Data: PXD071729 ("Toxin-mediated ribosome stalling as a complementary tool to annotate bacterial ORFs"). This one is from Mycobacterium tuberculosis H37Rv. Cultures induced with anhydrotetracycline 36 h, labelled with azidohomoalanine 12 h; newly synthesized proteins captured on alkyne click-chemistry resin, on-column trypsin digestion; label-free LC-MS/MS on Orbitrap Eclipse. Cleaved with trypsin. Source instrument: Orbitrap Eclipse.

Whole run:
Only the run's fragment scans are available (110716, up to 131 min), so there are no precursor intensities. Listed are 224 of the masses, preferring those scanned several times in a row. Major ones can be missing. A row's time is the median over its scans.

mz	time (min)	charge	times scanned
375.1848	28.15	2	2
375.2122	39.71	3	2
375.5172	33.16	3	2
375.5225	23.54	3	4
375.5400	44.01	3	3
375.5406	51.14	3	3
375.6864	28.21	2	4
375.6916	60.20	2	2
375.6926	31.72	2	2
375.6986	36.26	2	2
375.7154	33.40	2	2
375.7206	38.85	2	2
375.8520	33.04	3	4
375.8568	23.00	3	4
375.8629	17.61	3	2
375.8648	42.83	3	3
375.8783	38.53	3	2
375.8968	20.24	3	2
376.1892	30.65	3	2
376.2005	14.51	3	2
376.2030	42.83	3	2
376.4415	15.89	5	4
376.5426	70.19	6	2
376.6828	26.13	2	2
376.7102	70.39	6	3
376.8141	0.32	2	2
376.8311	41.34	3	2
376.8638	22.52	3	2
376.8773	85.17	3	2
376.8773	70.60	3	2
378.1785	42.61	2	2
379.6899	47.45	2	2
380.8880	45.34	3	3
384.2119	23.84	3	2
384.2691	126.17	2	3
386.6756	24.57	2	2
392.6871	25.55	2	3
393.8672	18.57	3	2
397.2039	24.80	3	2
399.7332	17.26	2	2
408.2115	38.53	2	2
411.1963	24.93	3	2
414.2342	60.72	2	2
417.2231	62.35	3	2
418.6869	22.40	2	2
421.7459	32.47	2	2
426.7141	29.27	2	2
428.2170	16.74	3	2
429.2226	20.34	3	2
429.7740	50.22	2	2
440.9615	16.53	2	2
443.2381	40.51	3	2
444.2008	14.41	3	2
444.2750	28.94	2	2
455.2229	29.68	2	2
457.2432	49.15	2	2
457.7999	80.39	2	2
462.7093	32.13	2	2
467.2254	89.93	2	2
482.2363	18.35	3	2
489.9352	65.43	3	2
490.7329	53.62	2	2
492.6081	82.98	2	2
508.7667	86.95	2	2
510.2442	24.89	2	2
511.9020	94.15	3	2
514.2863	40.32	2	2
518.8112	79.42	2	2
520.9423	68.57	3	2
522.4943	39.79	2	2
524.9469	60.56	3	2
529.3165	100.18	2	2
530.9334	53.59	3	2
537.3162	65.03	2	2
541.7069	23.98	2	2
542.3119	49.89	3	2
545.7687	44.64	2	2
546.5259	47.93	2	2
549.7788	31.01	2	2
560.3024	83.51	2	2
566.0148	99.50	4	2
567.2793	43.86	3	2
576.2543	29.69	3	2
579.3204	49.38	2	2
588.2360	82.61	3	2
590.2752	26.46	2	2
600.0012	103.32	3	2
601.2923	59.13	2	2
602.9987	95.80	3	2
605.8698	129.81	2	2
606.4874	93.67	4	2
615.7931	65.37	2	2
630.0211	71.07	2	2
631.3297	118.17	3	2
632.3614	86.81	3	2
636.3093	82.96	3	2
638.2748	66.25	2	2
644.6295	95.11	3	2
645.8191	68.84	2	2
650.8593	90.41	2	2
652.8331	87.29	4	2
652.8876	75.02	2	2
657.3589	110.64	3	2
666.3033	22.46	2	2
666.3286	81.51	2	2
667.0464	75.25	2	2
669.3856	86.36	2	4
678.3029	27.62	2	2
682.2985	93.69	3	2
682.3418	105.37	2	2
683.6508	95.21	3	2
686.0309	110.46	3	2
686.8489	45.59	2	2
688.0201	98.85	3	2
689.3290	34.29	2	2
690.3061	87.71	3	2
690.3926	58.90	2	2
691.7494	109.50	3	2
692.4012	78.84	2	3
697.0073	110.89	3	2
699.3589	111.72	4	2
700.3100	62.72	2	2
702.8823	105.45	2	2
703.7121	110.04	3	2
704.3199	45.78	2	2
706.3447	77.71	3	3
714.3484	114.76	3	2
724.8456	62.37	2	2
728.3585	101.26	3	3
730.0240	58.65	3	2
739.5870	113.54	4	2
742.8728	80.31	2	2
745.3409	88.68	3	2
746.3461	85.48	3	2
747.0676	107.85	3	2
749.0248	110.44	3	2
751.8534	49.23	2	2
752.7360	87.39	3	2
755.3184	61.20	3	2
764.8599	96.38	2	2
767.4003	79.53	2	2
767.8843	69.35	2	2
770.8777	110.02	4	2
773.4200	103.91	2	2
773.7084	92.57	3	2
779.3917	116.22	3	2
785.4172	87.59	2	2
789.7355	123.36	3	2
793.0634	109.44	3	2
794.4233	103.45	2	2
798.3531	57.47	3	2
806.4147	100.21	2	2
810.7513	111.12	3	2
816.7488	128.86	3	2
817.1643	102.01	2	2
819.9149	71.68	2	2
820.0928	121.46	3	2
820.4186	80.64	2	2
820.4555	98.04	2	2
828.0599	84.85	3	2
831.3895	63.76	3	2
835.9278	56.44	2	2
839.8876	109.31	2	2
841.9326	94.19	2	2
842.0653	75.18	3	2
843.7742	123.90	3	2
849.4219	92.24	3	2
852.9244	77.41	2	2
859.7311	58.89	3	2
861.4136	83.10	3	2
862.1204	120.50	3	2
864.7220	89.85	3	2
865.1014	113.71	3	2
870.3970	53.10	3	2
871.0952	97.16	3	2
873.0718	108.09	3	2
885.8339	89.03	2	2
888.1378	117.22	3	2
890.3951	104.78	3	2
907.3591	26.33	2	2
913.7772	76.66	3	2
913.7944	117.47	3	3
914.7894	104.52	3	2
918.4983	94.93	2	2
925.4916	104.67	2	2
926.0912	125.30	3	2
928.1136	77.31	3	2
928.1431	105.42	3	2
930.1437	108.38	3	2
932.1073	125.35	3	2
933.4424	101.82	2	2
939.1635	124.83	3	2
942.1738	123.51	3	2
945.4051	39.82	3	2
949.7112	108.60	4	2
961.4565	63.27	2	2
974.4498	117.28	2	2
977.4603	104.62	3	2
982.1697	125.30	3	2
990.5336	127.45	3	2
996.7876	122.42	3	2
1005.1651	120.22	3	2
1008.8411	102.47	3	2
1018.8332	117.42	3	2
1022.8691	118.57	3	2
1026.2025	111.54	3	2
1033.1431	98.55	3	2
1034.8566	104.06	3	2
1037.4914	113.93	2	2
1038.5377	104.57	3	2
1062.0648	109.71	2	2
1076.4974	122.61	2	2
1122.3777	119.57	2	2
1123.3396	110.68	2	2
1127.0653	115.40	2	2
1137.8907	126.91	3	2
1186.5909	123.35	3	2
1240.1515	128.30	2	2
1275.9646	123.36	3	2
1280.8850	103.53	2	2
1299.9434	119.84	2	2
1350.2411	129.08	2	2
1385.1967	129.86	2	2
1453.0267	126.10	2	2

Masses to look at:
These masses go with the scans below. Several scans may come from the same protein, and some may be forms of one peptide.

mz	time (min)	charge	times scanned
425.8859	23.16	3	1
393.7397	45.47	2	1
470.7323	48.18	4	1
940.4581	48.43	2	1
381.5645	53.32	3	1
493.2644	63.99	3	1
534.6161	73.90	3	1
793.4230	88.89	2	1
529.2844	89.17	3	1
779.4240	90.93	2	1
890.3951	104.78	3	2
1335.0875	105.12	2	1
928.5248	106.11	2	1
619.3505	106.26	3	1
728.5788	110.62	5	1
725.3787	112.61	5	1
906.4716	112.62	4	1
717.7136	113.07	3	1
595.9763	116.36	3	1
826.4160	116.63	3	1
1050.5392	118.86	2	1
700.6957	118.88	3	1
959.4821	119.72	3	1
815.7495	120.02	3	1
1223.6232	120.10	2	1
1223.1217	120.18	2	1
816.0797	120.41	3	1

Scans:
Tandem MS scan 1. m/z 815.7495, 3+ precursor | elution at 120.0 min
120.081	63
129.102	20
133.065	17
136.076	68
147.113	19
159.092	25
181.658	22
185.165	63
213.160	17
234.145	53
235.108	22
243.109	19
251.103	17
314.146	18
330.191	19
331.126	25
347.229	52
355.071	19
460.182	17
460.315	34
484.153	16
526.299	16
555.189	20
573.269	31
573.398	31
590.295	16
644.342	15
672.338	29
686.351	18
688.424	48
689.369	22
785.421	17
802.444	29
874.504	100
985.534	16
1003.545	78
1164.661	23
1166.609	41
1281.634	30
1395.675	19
Peak assignments: 147.11 is y1 +K, 234.15 is y2 +S, 347.23 is y3 +L, 460.32 is y4 +L, 573.40 is y5 +L, 688.42 is y6 +D, 874.50 is y7 +W, 1003.55 is y8 +E, 1166.61 is y9 +Y, 1281.63 is y10 +D, 1395.68 is y11 +N, 213.16 is b2 +LV, 526.30 is b6, 689.37 is b7 +Y, 802.44 is b8 +L, 129.10 is y1-H2O, 985.53 is y8-H2O, 672.34 is b7-NH3, 785.42 is b8-NH3, 185.17 is a2, 235.11 is internal AY, 243.11 is internal NGA, 314.15 is internal NGAA, 331.13 is internal TND, 120.08 is imm F, 136.08 is imm Y, 159.09 is imm W
ID: LVNGAAYLFTNDYEWDLLLSK
Match probability: 99%
From: Adenosine kinase (adoK, P9WID5)

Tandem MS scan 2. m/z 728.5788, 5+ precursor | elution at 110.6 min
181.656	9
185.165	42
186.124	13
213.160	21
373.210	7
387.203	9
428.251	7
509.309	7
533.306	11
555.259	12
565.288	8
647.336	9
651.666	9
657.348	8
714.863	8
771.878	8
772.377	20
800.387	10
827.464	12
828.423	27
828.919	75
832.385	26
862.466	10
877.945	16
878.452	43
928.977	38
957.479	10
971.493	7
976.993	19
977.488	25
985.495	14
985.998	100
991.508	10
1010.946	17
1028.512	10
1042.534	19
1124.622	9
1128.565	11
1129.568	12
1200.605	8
Peak assignments: 832.39 is y13++, 555.26 is y13+++, 1010.95 is y17++, 957.48 is y25+++, 800.39 is y13-CH4SO++
ID: LADVVSAIGKPELVIIGANDPEAM[+15.9949]FLHTEEC[+57.0215]RK
Match probability: 60%
From: Adenosine kinase (adoK, P9WID5), if the peptide is right
Further peaks fit a co-eluting peptide: VLNTVLDDLAHETLDASTVR, 3+, precursor 728.05. Ions: 213.16 is b2, 428.25 is b4, 533.31 is y5, 862.47 is y8, 991.51 is y9, 1128.57 is y10

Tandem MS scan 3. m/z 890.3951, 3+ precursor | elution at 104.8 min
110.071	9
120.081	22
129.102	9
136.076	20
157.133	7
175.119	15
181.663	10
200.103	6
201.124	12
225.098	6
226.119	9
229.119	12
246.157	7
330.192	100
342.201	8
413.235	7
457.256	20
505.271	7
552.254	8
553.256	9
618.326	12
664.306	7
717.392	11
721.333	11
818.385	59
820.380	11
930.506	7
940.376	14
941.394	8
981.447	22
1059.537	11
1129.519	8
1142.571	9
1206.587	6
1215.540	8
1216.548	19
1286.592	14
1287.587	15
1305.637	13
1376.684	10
Peak assignments: 175.12 is y1 +R, 246.16 is y2 +A, 664.31 is y6, 721.33 is y7 +G, 818.39 is y8 +P, 981.45 is y9 +Y, 1215.54 is y11 +SF, 1286.59 is y12 +A, 940.38 is b8, 226.12 is internal PGA, 120.08 is imm F, 136.08 is imm Y, 1287.59 is y12 iso1
ID: FTC[+57.0215]TTDVDMAQIASFYPGAMSEAR
Match probability: 90%
From: Adenosine kinase (adoK, P9WID5)

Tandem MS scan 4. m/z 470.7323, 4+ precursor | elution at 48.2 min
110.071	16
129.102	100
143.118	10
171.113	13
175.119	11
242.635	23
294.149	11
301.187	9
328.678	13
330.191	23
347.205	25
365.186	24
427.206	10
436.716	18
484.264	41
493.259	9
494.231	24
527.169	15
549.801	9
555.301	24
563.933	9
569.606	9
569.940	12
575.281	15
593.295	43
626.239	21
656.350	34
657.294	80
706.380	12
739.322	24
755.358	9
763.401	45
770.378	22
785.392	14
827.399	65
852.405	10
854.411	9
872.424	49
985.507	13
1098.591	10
Peak assignments: 175.12 is y1 +R, 347.21 is y3 +TA, 484.26 is y4 +H, 242.64 is y4++, 555.30 is y5 +A, 656.35 is y6 +T, 328.68 is y6++, 785.39 is y7 +E, 872.42 is y8 +S, 436.72 is y8++, 985.51 is y9 +I, 493.26 is y9++, 1098.59 is y10 +L, 549.80 is y10++, 575.28 is y15+++, 854.41 is y8-H2O, 129.10 is a2, 527.17 is internal NC[+57.0215]DH, 110.07 is imm H
ID: GVNC[+57.0215]DHVLISETAHTAR
Match probability: 99%
From: Adenosine kinase (adoK, P9WID5)

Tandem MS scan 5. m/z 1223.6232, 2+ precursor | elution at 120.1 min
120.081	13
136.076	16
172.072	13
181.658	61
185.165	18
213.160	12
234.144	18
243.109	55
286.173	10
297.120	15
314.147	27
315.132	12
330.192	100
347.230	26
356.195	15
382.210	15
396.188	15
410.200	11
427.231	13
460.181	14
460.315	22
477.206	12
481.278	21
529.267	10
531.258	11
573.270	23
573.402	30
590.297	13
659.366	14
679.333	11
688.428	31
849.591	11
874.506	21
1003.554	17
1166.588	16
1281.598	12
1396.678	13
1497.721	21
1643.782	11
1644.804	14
Peak assignments: 234.14 is y2 +SK, 347.23 is y3 +L, 460.32 is y4 +L, 573.40 is y5 +L, 688.43 is y6 +D, 874.51 is y7 +W, 1003.55 is y8 +E, 1166.59 is y9 +Y, 1643.78 is y13, 213.16 is b2 +LV, 185.17 is a2, 243.11 is internal NGA, 314.15 is internal NGAA, 120.08 is imm F, 136.08 is imm Y
ID: LVNGAAYLFTNDYEWDLLLSK as its M+1 isotope
Match probability: 80%
Could also be: LVNGAAYLFTN[+0.9840]DYEWDLLLSK - 20%
From: Adenosine kinase (adoK, P9WID5)

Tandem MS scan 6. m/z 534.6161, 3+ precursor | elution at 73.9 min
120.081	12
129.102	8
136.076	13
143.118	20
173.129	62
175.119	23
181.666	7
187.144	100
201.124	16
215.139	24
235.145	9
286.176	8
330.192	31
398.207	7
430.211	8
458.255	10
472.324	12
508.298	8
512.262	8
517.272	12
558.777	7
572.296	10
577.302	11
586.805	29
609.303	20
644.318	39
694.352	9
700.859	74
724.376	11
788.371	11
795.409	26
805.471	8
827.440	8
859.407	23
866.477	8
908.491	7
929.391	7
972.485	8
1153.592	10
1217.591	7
Peak assignments: 175.12 is y1 +R, 572.30 is y4 +HLM[+15.9949], 788.37 is y6 +TD, 859.41 is y7 +A, 430.21 is y7++, 972.49 is y8 +I, 558.78 is y10++ +GS, 1217.59 is y11 +T, 609.30 is y11++, 694.35 is y13++ +AV, 215.14 is b2 +TI, 286.18 is b3 +A, 508.30 is y4-CH4SO, 724.38 is y6-CH4SO, 795.41 is y7-CH4SO, 398.21 is y7-CH4SO++, 908.49 is y8-CH4SO, 1153.59 is y11-CH4SO, 577.30 is y11-CH4SO++, 187.14 is a2
ID: TIAVTGSIATDHLM[+15.9949]R
Match probability: 99%
From: Adenosine kinase (adoK, P9WID5)

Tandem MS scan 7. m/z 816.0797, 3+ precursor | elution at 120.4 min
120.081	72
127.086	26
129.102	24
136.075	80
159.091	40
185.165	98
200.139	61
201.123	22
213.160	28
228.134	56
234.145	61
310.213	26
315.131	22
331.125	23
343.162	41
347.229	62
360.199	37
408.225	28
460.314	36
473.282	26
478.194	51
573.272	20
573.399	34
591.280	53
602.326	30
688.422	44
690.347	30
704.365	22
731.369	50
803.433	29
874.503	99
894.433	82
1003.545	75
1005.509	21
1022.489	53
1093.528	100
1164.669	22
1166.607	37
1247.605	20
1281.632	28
Against scan 1, this peptide measures about 0.99 Da heavier. The peaks in common include that scan's y3, y4, y5, y6, y7, y8, y9 and y10. Shifted by that mass: scan 1's b7 to 690.35, b8 to 803.43.
Peak assignments: 234.15 is y2 +SK, 347.23 is y3 +L, 460.31 is y4 +L, 573.40 is y5 +L, 688.42 is y6 +D, 874.50 is y7 +W, 1003.55 is y8 +E, 1166.61 is y9 +Y, 1281.63 is y10 +D, 213.16 is b2 +LV, 690.35 is b7, 803.43 is b8 +L, 129.10 is y1-H2O, 185.17 is a2, 201.12 is internal LS, 315.13 is internal N[+0.9840]GAA, 331.13 is internal TND, 343.16 is internal VN[+0.9840]GA, 478.19 is internal FTND, 120.08 is imm F, 136.08 is imm Y, 159.09 is imm W
ID: LVN[+0.9840]GAAYLFTNDYEWDLLLSK
Match probability: 90%
From: Adenosine kinase (adoK, P9WID5)

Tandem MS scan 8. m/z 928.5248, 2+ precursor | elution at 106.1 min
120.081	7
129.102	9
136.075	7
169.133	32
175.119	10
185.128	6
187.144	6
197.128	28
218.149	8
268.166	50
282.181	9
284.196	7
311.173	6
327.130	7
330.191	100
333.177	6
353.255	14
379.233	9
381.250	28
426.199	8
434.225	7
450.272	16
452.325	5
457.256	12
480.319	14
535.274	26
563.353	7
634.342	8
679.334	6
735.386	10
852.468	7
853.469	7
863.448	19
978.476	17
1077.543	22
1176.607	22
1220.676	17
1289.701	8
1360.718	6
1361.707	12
Peak assignments: 218.15 is y2 +AK, 333.18 is y3 +D, 434.23 is y4 +T, 535.27 is y5 +T, 634.34 is y6 +V, 735.39 is y7 +T, 863.45 is y9 +GA, 978.48 is y10 +D, 1077.54 is y11 +V, 1176.61 is y12 +V, 1289.70 is y13 +L, 1360.72 is y14 +A, 129.10 is y1-H2O, 282.18 is b3-H2O, 379.23 is b4-H2O, 268.17 is internal PVA, 284.20 is internal VAL, 381.25 is internal LPVA, 480.32 is internal PVALV
ID: VSLPVALVVDGATVTTDAK
Match probability: 99%
From: Large ribosomal subunit protein bL21 (rplU, P9WHC3)

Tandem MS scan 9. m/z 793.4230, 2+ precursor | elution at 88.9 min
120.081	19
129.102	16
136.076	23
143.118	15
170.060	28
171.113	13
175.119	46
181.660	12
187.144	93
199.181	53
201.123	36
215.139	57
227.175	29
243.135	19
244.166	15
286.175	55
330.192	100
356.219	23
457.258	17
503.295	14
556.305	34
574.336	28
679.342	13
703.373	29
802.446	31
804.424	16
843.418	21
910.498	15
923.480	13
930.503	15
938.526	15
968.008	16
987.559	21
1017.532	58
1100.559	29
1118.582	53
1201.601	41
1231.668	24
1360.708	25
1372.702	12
Against scan 6, the neutral mass is about 16.00 Da lighter. Shared peaks include scan 6's b2, b3 and y1. Moved by the same mass: scan 6's y4 to 556.31, y7 to 843.42, y11 to 1201.60.
Peak assignments: 175.12 is y1 +R, 556.31 is y4 +HLM, 843.42 is y7 +ATD, 1100.56 is y10 +GSI, 1201.60 is y11 +T, 215.14 is b2 +TI, 286.18 is b3 +A, 187.14 is a2
ID: TIAVTGSIATDHLMR
Match probability: 99%
From: Adenosine kinase (adoK, P9WID5)
Further peaks fit a co-eluting peptide: IIELTSQVEALQSR, 2+, precursor 793.94. Ions: 227.18 is b2, 356.22 is b3, 503.30 is y4, 703.37 is y6, 802.45 is y7, 930.50 is y8, 1017.53 is y9, 1118.58 is y10, 1231.67 is y11, 1360.71 is y12

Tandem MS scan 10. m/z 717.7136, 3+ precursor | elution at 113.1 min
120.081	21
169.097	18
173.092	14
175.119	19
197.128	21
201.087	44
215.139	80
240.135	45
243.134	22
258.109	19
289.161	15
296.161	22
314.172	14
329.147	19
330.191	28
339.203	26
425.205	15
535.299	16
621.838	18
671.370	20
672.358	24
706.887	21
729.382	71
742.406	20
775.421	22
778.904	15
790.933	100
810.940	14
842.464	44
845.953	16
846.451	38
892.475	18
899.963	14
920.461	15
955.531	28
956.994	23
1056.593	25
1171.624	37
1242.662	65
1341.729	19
Peak assignments: 175.12 is y1 +R, 289.16 is y3 +GG, 535.30 is y5 +FV, 672.36 is y6 +H, 729.38 is y7 +G, 842.46 is y8 +L, 1056.59 is y10 +TL, 1171.62 is y11 +D, 1242.66 is y12 +A, 621.84 is y12++, 1341.73 is y13 +V, 671.37 is y13++, 706.89 is y14++ +A, 742.41 is y15++ +A, 790.93 is y16++ +P, 243.13 is b2 +EI, 314.17 is b3 +A, 845.95 is y17-H2O++, 846.45 is y17-NH3++, 296.16 is b3-H2O, 425.21 is b4-H2O, 215.14 is a2, 169.10 is internal PA, 173.09 is internal AE-CO, 201.09 is internal AE, 240.14 is internal PAA, 258.11 is internal EQ, 329.15 is internal AEQ, 339.20 is internal PAAV, 120.08 is imm F
ID: EIAEQPAAVADTLLGHFVGGR
Match probability: 99%
From: Glutamine--fructose-6-phosphate aminotransferase [isomerizing] (glmS, P9WN49)

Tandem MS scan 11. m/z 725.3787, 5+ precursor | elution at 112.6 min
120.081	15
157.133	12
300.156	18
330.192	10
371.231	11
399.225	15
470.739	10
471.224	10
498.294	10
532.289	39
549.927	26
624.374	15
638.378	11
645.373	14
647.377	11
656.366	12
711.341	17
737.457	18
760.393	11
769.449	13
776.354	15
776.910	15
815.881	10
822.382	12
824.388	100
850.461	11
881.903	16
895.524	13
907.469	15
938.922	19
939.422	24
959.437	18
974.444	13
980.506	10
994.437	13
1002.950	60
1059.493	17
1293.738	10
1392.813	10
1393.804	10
Peak assignments: 822.38 is y6, 959.44 is y7 +H, 711.34 is y11++, 824.39 is y13++ +PE, 549.93 is y13+++, 881.90 is y14++ +D, 938.92 is y15++ +N, 974.44 is y16++ +A, 1002.95 is y17++ +G, 1059.49 is y18++ +I, 300.16 is b3 +LAD, 399.23 is b4 +V, 498.29 is b5 +V, 656.37 is b7 +SA, 769.45 is b8 +I, 1293.74 is b13, 647.38 is b13++, 1392.81 is b14 +V, 815.88 is y13-NH3++, 994.44 is y17-NH3++, 638.38 is b13-H2O++, 157.13 is a2, 371.23 is a4, 120.08 is imm F, 939.42 is y15++ iso1, 1393.80 is b14 iso1
ID: LADVVSAIGKPELVIIGANDPEAMFLHTEEC[+57.0215]RK
Match probability: 99%
From: Adenosine kinase (adoK, P9WID5)

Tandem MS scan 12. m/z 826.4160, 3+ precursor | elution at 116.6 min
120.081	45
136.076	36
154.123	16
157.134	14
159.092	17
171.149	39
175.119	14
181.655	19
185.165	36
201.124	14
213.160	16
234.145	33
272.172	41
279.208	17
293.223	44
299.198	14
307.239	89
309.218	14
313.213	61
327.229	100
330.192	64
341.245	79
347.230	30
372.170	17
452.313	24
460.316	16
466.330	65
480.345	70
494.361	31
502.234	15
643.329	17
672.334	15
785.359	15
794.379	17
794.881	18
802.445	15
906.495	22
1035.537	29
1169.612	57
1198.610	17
Peak assignments: 234.15 is y2 +SK, 347.23 is y3 +L, 460.32 is y4 +L, 906.50 is y7 +W[+31.9898]DL, 1035.54 is y8 +E, 1198.61 is y9 +Y, 213.16 is b2 +LV, 802.45 is b8, 672.33 is b7-NH3, 185.17 is a2, 120.08 is imm F, 136.08 is imm Y, 159.09 is imm W
ID: LVNGAAYLFTNDYEW[+31.9898]DLLLSK
Match probability: 40%
From: Adenosine kinase (adoK, P9WID5), if the peptide is right

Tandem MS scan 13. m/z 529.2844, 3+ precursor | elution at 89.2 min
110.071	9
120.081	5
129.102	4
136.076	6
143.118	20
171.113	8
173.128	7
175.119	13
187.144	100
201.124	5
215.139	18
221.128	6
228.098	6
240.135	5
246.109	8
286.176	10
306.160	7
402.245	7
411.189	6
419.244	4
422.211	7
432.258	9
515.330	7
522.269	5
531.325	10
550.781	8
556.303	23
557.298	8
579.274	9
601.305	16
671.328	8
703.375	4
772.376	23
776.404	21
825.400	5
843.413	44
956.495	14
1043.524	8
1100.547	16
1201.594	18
Same neutral mass as scan 9, in a different charge state and at about the same time. Shared peaks include scan 9's b2, b3, y1, y4, y7, y10 and y11.
Peak assignments: 175.12 is y1 +R, 306.16 is y2 +M, 419.24 is y3 +L, 556.30 is y4 +H, 671.33 is y5 +D, 772.38 is y6 +T, 843.41 is y7 +A, 422.21 is y7++, 956.50 is y8 +I, 1043.52 is y9 +S, 522.27 is y9++, 1100.55 is y10 +G, 550.78 is y10++, 1201.59 is y11 +T, 601.31 is y11++, 215.14 is b2 +TI, 286.18 is b3 +A, 825.40 is y7-H2O, 187.14 is a2, 143.12 is internal AV-CO, 171.11 is internal AV, 173.13 is internal VT-CO, 201.12 is internal VT, 228.10 is internal TGS-H2O, 246.11 is internal TGS, 110.07 is imm H
ID: TIAVTGSIATDHLMR
Match probability: 99%
From: Adenosine kinase (adoK, P9WID5)

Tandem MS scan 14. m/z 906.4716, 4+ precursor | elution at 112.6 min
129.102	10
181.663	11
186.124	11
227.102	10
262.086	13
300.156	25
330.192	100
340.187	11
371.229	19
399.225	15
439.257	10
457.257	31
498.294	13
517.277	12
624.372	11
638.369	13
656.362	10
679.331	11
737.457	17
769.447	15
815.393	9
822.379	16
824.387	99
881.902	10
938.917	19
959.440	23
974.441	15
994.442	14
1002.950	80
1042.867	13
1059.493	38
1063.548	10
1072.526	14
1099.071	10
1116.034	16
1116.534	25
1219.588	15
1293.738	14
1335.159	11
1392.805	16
Same neutral mass as scan 11, at another charge and at about the same time. Recurring here: that scan's y6, y7, y13++, y14++, y15++, y16++, y17++ and y18++.
Peak assignments: 822.38 is y6, 959.44 is y7 +H, 1072.53 is y8 +L, 1219.59 is y9 +F, 824.39 is y13++, 881.90 is y14++ +D, 938.92 is y15++ +N, 974.44 is y16++ +A, 1002.95 is y17++ +G, 1059.49 is y18++ +I, 1116.03 is y19++ +I, 1335.16 is y23++, 300.16 is b3 +LAD, 399.23 is b4 +V, 498.29 is b5 +V, 656.36 is b7 +SA, 769.45 is b8 +I, 1293.74 is b13, 1392.81 is b14 +V, 129.10 is y1-H2O, 994.44 is y17-NH3++, 638.37 is b13-H2O++, 371.23 is a4, 186.12 is internal GK, 227.10 is internal PE, 340.19 is internal PEL, 439.26 is internal PELV, 1116.53 is y19++ iso1
ID: LADVVSAIGKPELVIIGANDPEAMFLHTEEC[+57.0215]RK
Match probability: 99%
From: Adenosine kinase (adoK, P9WID5)

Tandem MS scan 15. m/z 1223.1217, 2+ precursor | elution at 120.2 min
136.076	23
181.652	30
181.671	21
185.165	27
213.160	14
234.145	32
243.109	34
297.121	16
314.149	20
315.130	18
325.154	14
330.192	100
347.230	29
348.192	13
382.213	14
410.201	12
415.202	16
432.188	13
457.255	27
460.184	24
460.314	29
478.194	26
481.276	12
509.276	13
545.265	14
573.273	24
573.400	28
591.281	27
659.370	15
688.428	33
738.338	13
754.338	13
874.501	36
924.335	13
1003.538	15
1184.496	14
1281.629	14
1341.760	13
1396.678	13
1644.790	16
Same neutral mass as scan 1, at another charge and at about the same time. Recurring here: scan 1's y2, y3, y4, y5, y6, y7, y8 and y10.
Peak assignments: 234.15 is y2 +SK, 347.23 is y3 +L, 460.31 is y4 +L, 573.40 is y5 +L, 688.43 is y6 +D, 874.50 is y7 +W, 1003.54 is y8 +E, 1281.63 is y10 +DY, 213.16 is b2 +LV, 509.28 is b6-NH3, 185.17 is a2, 243.11 is internal NGA, 348.19 is internal AYL, 478.19 is internal FTND, 136.08 is imm Y
ID: LVNGAAYLFTNDYEWDLLLSK
Match probability: 90%
From: Adenosine kinase (adoK, P9WID5)

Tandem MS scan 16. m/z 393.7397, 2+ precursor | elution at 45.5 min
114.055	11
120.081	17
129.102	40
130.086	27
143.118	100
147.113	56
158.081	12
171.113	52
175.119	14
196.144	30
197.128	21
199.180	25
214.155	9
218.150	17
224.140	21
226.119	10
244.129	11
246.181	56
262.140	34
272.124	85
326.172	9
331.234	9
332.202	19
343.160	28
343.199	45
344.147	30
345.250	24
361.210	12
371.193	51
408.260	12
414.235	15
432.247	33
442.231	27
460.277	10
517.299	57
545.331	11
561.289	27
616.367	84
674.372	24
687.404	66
Peak assignments: 147.11 is y1 +K, 246.18 is y2 +V, 345.25 is y3 +V, 460.28 is y4 +D, 517.30 is y5 +G, 616.37 is y6 +V, 687.40 is y7 +A, 171.11 is b2 +VA, 442.23 is b5 +VGD, 129.10 is y1-H2O, 130.09 is y1-NH3, 143.12 is a2, 414.24 is a5, 272.12 is internal VGD, 343.16 is internal AVGD, 371.19 is internal VGDV
ID: VAVGDVVK
Match probability: 99%
From: Large ribosomal subunit protein bL21 (rplU, P9WHC3)

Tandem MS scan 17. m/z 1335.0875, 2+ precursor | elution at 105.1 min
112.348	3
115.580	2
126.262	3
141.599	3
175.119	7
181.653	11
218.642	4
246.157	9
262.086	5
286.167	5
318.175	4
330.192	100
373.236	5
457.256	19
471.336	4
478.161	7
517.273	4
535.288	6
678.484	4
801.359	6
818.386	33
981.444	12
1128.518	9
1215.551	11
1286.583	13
The same neutral mass as scan 3, in a different charge state and at about the same time. Recurring here: that scan's y1, y2, y8, y9, y11 and y12.
Peak assignments: 175.12 is y1 +R, 246.16 is y2 +A, 818.39 is y8, 981.44 is y9 +Y, 1128.52 is y10 +F, 1215.55 is y11 +S, 1286.58 is y12 +A, 801.36 is y8-NH3, 478.16 is internal C[+57.0215]TTD
ID: FTC[+57.0215]TTDVDMAQIASFYPGAMSEAR
Match probability: 90%
From: Adenosine kinase (adoK, P9WID5)

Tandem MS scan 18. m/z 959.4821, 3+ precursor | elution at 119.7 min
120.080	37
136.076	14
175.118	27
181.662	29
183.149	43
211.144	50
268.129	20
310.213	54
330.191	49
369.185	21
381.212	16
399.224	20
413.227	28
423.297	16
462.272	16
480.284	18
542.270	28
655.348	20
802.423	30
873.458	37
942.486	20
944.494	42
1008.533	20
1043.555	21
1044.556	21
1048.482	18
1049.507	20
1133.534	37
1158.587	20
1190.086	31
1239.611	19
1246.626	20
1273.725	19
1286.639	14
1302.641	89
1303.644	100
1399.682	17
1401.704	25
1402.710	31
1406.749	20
Peak assignments: 175.12 is y1 +R, 413.23 is y3 +HT, 542.27 is y4 +E, 655.35 is y5 +I, 802.42 is y6 +F, 873.46 is y7 +A, 944.49 is y8 +A, 1043.56 is y9 +V, 1158.59 is y10 +D, 1302.64 is y12 +GS, 1401.70 is y13 +V, 1048.48 is y19++, 1133.53 is y21++ +GI, 1190.09 is y22++ +L, 1239.61 is y23++ +V, 399.22 is b4, 268.13 is b3-H2O, 381.21 is b4-H2O, 480.28 is b5-H2O, 183.15 is internal PL-CO, 211.14 is internal PL, 310.21 is internal PLV, 423.30 is internal PLVL, 120.08 is imm F, 1044.56 is y9 iso1, 1303.64 is y12 iso1, 1402.71 is y13 iso1
ID: STPLVLGIGDN[+0.9840]EMFVGSDVAAFIEHTR
Match probability: 85%
Could also be: STPLVLGIGDNEMFVGSDVAAFIEHTR as its M+1 isotope - 5%
From: Glutamine--fructose-6-phosphate aminotransferase [isomerizing] (glmS, P9WN49)

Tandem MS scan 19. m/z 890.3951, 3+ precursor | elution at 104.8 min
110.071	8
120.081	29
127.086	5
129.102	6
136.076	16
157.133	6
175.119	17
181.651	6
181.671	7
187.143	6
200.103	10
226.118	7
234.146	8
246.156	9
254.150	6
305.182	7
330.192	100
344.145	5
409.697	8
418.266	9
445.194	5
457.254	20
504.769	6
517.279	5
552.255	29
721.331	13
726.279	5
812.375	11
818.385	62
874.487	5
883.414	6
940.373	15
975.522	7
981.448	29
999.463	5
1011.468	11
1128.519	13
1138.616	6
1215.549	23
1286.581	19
The same precursor as scan 3 and at about the same time. The peaks in common include scan 3's b8, y1, y2, y7, y8, y9, y11 and y12.
Peak assignments: 175.12 is y1 +R, 246.16 is y2 +A, 721.33 is y7, 818.39 is y8 +P, 409.70 is y8++, 981.45 is y9 +Y, 1128.52 is y10 +F, 1215.55 is y11 +S, 1286.58 is y12 +A, 726.28 is b6, 940.37 is b8 +VD, 200.10 is internal AQ, 226.12 is internal PGA, 120.08 is imm F, 136.08 is imm Y
ID: FTC[+57.0215]TTDVDMAQIASFYPGAMSEAR
Match probability: 90%
From: Adenosine kinase (adoK, P9WID5)
Further peaks fit a co-eluting peptide: HSVNNPYAQFQDEYTLDDILASK, 3+, precursor 890.09. Ions: 234.15 is y2, 305.18 is y3, 418.27 is y4, 552.26 is b5, 812.38 is b7, 874.49 is y8, 1011.47 is b9

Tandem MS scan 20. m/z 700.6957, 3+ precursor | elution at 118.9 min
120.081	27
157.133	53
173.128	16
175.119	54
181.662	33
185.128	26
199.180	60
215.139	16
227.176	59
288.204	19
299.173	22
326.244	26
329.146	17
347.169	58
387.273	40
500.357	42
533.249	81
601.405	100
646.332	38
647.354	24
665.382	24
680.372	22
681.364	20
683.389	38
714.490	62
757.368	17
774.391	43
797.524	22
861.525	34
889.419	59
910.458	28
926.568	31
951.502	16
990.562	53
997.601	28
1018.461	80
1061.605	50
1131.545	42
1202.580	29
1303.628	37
Peak assignments: 175.12 is y1 +R, 347.17 is y3 +GD, 533.25 is y4 +W, 646.33 is y5 +L, 774.39 is y6 +Q, 889.42 is y7 +D, 1018.46 is y8 +E, 1131.55 is y9 +L, 1202.58 is y10 +A, 1303.63 is y11 +T, 185.13 is b2 +AL, 299.17 is b3 +N, 757.37 is y6-NH3, 680.37 is b8-H2O, 681.36 is b8-NH3, 157.13 is a2
ID: ALNAGATVVTALEDQLWGDR
Match probability: 99%
From: Uncharacterized protein Rv0887c (Rv0887c, P9WKQ3)
Further peaks fit a co-eluting peptide: ILVVDDDASLAEM[+15.9949]LTIVLR, 3+, precursor 701.39. Ions: 227.18 is b2, 288.20 is y2, 326.24 is b3, 387.27 is y3, 500.36 is y4, 601.41 is y5, 714.49 is y6, 861.53 is y7, 990.56 is y8, 1061.61 is y9

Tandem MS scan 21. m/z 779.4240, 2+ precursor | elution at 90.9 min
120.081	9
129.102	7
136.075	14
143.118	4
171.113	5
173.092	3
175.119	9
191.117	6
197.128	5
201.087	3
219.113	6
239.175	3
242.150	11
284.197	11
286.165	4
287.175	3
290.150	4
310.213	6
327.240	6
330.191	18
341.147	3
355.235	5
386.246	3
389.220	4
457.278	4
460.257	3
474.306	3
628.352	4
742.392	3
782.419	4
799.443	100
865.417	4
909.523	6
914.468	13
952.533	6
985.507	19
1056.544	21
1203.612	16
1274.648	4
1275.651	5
Peak assignments: 175.12 is y1 +R, 799.44 is y7, 914.47 is y8 +D, 985.51 is y9 +A, 1056.54 is y10 +A, 1203.61 is y11 +F, 1274.65 is y12 +A, 171.11 is b2 +LG, 284.20 is b3 +L, 355.24 is b4 +A, 782.42 is y7-NH3, 143.12 is a2, 327.24 is a4, 191.12 is internal AF-CO, 219.11 is internal AF, 242.15 is internal QL, 290.15 is internal AFA, 389.22 is internal GLAF, 120.08 is imm F, 1275.65 is y12 iso1
ID: LGLAFAADPSQQLAR
Match probability: 99%
From: Adenosine kinase (adoK, P9WID5)

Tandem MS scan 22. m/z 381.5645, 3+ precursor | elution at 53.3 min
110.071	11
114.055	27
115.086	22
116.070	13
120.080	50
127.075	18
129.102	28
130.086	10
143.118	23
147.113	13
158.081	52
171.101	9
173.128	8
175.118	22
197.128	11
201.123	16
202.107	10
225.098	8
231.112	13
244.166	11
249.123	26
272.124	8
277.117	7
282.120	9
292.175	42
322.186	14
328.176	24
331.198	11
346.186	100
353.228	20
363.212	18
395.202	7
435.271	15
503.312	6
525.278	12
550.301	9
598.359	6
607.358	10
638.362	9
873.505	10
Peak assignments: 147.11 is y1 +K, 503.31 is y4 +KVE, 873.51 is y8, 129.10 is y1-H2O, 130.09 is y1-NH3, 143.12 is a2
ID: VAVGDVVKVEK
Match probability: 90%
From: Large ribosomal subunit protein bL21 (rplU, P9WHC3)

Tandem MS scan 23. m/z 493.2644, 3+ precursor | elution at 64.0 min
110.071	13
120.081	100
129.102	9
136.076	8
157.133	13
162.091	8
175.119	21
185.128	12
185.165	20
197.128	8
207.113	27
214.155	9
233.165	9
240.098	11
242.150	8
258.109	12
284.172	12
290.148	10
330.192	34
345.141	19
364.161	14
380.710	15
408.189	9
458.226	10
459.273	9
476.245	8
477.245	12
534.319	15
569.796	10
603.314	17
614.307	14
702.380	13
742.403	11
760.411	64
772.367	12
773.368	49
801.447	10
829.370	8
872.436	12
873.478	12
Peak assignments: 284.17 is y2 +HK, 534.32 is y4 +HL, 760.41 is y6 +PE, 380.71 is y6++, 129.10 is y1-H2O, 742.40 is y6-H2O, 207.11 is a2, 345.14 is internal SEQ, 364.16 is internal PEH, 458.23 is internal SEQL, 477.25 is internal LPEH, 614.31 is internal PEHLH, 110.07 is imm H, 120.08 is imm F
ID: FSEQLLPEHLHK
Match probability: 90%
From: Adenosine kinase (adoK, P9WID5)

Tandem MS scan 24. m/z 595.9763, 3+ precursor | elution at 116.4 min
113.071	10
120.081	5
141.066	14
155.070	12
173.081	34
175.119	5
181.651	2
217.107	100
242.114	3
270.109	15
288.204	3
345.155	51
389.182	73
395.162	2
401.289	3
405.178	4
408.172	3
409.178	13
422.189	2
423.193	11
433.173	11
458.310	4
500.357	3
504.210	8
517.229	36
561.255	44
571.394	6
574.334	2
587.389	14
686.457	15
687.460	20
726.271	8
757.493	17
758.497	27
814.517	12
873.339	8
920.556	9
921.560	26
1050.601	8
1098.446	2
Peak assignments: 175.12 is y1 +R, 288.20 is y2 +L, 458.31 is y4 +AV, 571.39 is y5 +L, 757.49 is y7 +SV, 814.52 is y8 +G, 726.27 is b7, 873.34 is b8 +F, 1098.45 is b11-H2O, 120.08 is imm F
ID: HGETADDFVGSVLAVLR
Match probability: 90%
From: Glutamine--fructose-6-phosphate aminotransferase [isomerizing] (glmS, P9WN49)

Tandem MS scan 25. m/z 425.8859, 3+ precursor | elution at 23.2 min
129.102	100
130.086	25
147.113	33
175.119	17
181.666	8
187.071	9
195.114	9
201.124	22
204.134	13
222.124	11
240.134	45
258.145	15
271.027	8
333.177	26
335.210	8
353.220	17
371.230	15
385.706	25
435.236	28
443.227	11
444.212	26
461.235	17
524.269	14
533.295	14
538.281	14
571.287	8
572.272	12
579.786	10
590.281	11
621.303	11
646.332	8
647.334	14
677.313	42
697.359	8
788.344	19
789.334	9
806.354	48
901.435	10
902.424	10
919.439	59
Peak assignments: 147.11 is y1 +K, 333.18 is y3 +GE, 461.24 is y4 +Q, 590.28 is y5 +E, 677.31 is y6 +S, 806.35 is y7 +E, 919.44 is y8 +L, 524.27 is y9++ +K, 129.10 is y1-H2O, 130.09 is y1-NH3, 258.15 is y2-H2O, 443.23 is y4-H2O, 444.21 is y4-NH3, 572.27 is y5-H2O, 788.34 is y7-H2O, 789.33 is y7-NH3, 901.44 is y8-H2O, 579.79 is y10-H2O++, 201.12 is a2, 187.07 is internal GE, 353.22 is internal EKL-H2O, 371.23 is internal EKL
ID: VEKLESEQGEK
Match probability: 99%
From: Large ribosomal subunit protein bL21 (rplU, P9WHC3)

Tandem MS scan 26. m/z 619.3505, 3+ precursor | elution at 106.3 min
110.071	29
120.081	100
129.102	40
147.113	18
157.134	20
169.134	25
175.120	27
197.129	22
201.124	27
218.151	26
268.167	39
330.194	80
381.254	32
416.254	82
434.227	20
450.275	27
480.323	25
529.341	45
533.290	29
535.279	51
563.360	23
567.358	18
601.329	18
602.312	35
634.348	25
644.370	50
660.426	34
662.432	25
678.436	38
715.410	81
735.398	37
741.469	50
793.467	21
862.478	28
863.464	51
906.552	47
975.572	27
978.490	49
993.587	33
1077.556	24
Same neutral mass as scan 8, in a different charge state and at about the same time. Shared peaks include that scan's y2, y4, y5, y6, y7, y9, y10 and y11.
Peak assignments: 147.11 is y1 +K, 218.15 is y2 +A, 434.23 is y4 +TD, 535.28 is y5 +T, 634.35 is y6 +V, 735.40 is y7 +T, 863.46 is y9 +GA, 978.49 is y10 +D, 1077.56 is y11 +V, 567.36 is b6, 993.59 is b10, 129.10 is y1-H2O, 201.12 is y2-NH3, 662.43 is b7-H2O, 268.17 is internal PVA, 381.25 is internal LPVA, 480.32 is internal PVALV
ID: VSLPVALVVDGATVTTDAK
Match probability: 99%
From: Large ribosomal subunit protein bL21 (rplU, P9WHC3)
Further peaks fit a co-eluting peptide: LPRPLTLDSFADLPTAK, 3+, precursor 619.02. Ions: 416.25 is y4, 529.34 is y5, 644.37 is y6, 678.44 is b6, 715.41 is y7, 862.48 is y8, 906.55 is b8

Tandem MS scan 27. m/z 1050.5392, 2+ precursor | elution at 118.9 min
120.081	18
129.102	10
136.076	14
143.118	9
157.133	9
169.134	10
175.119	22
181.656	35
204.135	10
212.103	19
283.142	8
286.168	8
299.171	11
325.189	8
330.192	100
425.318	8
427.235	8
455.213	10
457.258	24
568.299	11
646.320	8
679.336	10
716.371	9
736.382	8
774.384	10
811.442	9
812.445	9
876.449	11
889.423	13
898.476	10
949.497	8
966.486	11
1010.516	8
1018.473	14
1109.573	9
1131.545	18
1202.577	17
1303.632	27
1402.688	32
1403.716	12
Same neutral mass as scan 20, in a different charge state and at about the same time. Shared peaks include scan 20's y1, y5, y6, y7, y8, y9, y10 and y11.
Peak assignments: 175.12 is y1 +R, 646.32 is y5, 774.38 is y6 +Q, 889.42 is y7 +D, 1018.47 is y8 +E, 1131.55 is y9 +L, 1202.58 is y10 +A, 1303.63 is y11 +T, 1402.69 is y12 +V, 299.17 is b3 +ALN, 427.24 is b5 +AG, 157.13 is a2
ID: ALNAGATVVTALEDQLWGDR
Match probability: 99%
From: Uncharacterized protein Rv0887c (Rv0887c, P9WKQ3)

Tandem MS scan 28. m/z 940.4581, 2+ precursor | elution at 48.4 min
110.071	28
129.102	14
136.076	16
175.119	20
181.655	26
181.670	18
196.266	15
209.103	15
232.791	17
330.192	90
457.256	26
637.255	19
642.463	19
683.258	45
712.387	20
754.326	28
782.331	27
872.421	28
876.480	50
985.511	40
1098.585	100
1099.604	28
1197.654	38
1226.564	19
Same neutral mass as scan 4, in a different charge state and at about the same time. Recurring here: scan 4's y1, y8, y9 and y10.
Peak assignments: 175.12 is y1 +R, 872.42 is y8, 985.51 is y9 +I, 1098.59 is y10 +L, 1197.65 is y11 +V, 683.26 is b6, 782.33 is b7 +V, 129.10 is a2, 754.33 is a7, 209.10 is internal AH, 110.07 is imm H
ID: GVNC[+57.0215]DHVLISETAHTAR
Match probability: 90%
From: Adenosine kinase (adoK, P9WID5)

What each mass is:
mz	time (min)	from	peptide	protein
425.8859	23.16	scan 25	VEKLESEQGEK	rplU
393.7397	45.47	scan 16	VAVGDVVK	rplU
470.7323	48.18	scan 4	GVNC[+57.0215]DHVLISETAHTAR	adoK
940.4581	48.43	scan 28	GVNC[+57.0215]DHVLISETAHTAR	adoK
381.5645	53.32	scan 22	VAVGDVVKVEK	rplU
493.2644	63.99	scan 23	FSEQLLPEHLHK	adoK
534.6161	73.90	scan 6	TIAVTGSIATDHLM[+15.9949]R	adoK
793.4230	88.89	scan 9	TIAVTGSIATDHLMR	adoK
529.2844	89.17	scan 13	TIAVTGSIATDHLMR	adoK
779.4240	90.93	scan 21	LGLAFAADPSQQLAR	adoK
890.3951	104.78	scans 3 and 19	FTC[+57.0215]TTDVDMAQIASFYPGAMSEAR	adoK
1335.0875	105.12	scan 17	FTC[+57.0215]TTDVDMAQIASFYPGAMSEAR	adoK
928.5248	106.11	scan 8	VSLPVALVVDGATVTTDAK	rplU
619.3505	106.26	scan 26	VSLPVALVVDGATVTTDAK	rplU
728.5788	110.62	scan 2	LADVVSAIGKPELVIIGANDPEAM[+15.9949]FLHTEEC[+57.0215]RK (uncertain)	adoK, if the peptide is right
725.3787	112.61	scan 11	LADVVSAIGKPELVIIGANDPEAMFLHTEEC[+57.0215]RK	adoK
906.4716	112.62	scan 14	LADVVSAIGKPELVIIGANDPEAMFLHTEEC[+57.0215]RK	adoK
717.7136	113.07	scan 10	EIAEQPAAVADTLLGHFVGGR	glmS
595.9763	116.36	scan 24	HGETADDFVGSVLAVLR	glmS
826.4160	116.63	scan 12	LVNGAAYLFTNDYEW[+31.9898]DLLLSK (only a guess)	adoK, if the peptide is right
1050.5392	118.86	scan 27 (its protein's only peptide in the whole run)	ALNAGATVVTALEDQLWGDR	Rv0887c (rests on one peptide)
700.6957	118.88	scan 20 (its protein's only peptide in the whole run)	ALNAGATVVTALEDQLWGDR	Rv0887c (rests on one peptide)
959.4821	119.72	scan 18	STPLVLGIGDN[+0.9840]EMFVGSDVAAFIEHTR	glmS
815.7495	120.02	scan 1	LVNGAAYLFTNDYEWDLLLSK	adoK
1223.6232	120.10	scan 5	LVNGAAYLFTNDYEWDLLLSK as its M+1 isotope (uncertain)	adoK
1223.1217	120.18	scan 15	LVNGAAYLFTNDYEWDLLLSK	adoK
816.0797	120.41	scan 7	LVN[+0.9840]GAAYLFTNDYEWDLLLSK	adoK

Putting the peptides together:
- Scans 1, 3, 4, 5, 6, 7, 9, 11, 13, 14, 15, 17, 19, 21, 23 and 28: 7 peptides of Adenosine kinase (adoK, P9WID5). These scans cover residues 2-16, 21-32, 85-125, 129-176 and 185-205 of its 324 residues. Scans 2 and 12 may belong here too.
- Scans 8, 16, 22, 25 and 26: 4 peptides of Large ribosomal subunit protein bL21 (rplU, P9WHC3). These scans cover residues 16-53 of its 103 residues.
- Scans 10, 18 and 24: 3 peptides of Glutamine--fructose-6-phosphate aminotransferase [isomerizing] (glmS, P9WN49). These scans cover residues 142-158, 183-209 and 268-288 of its 624 residues.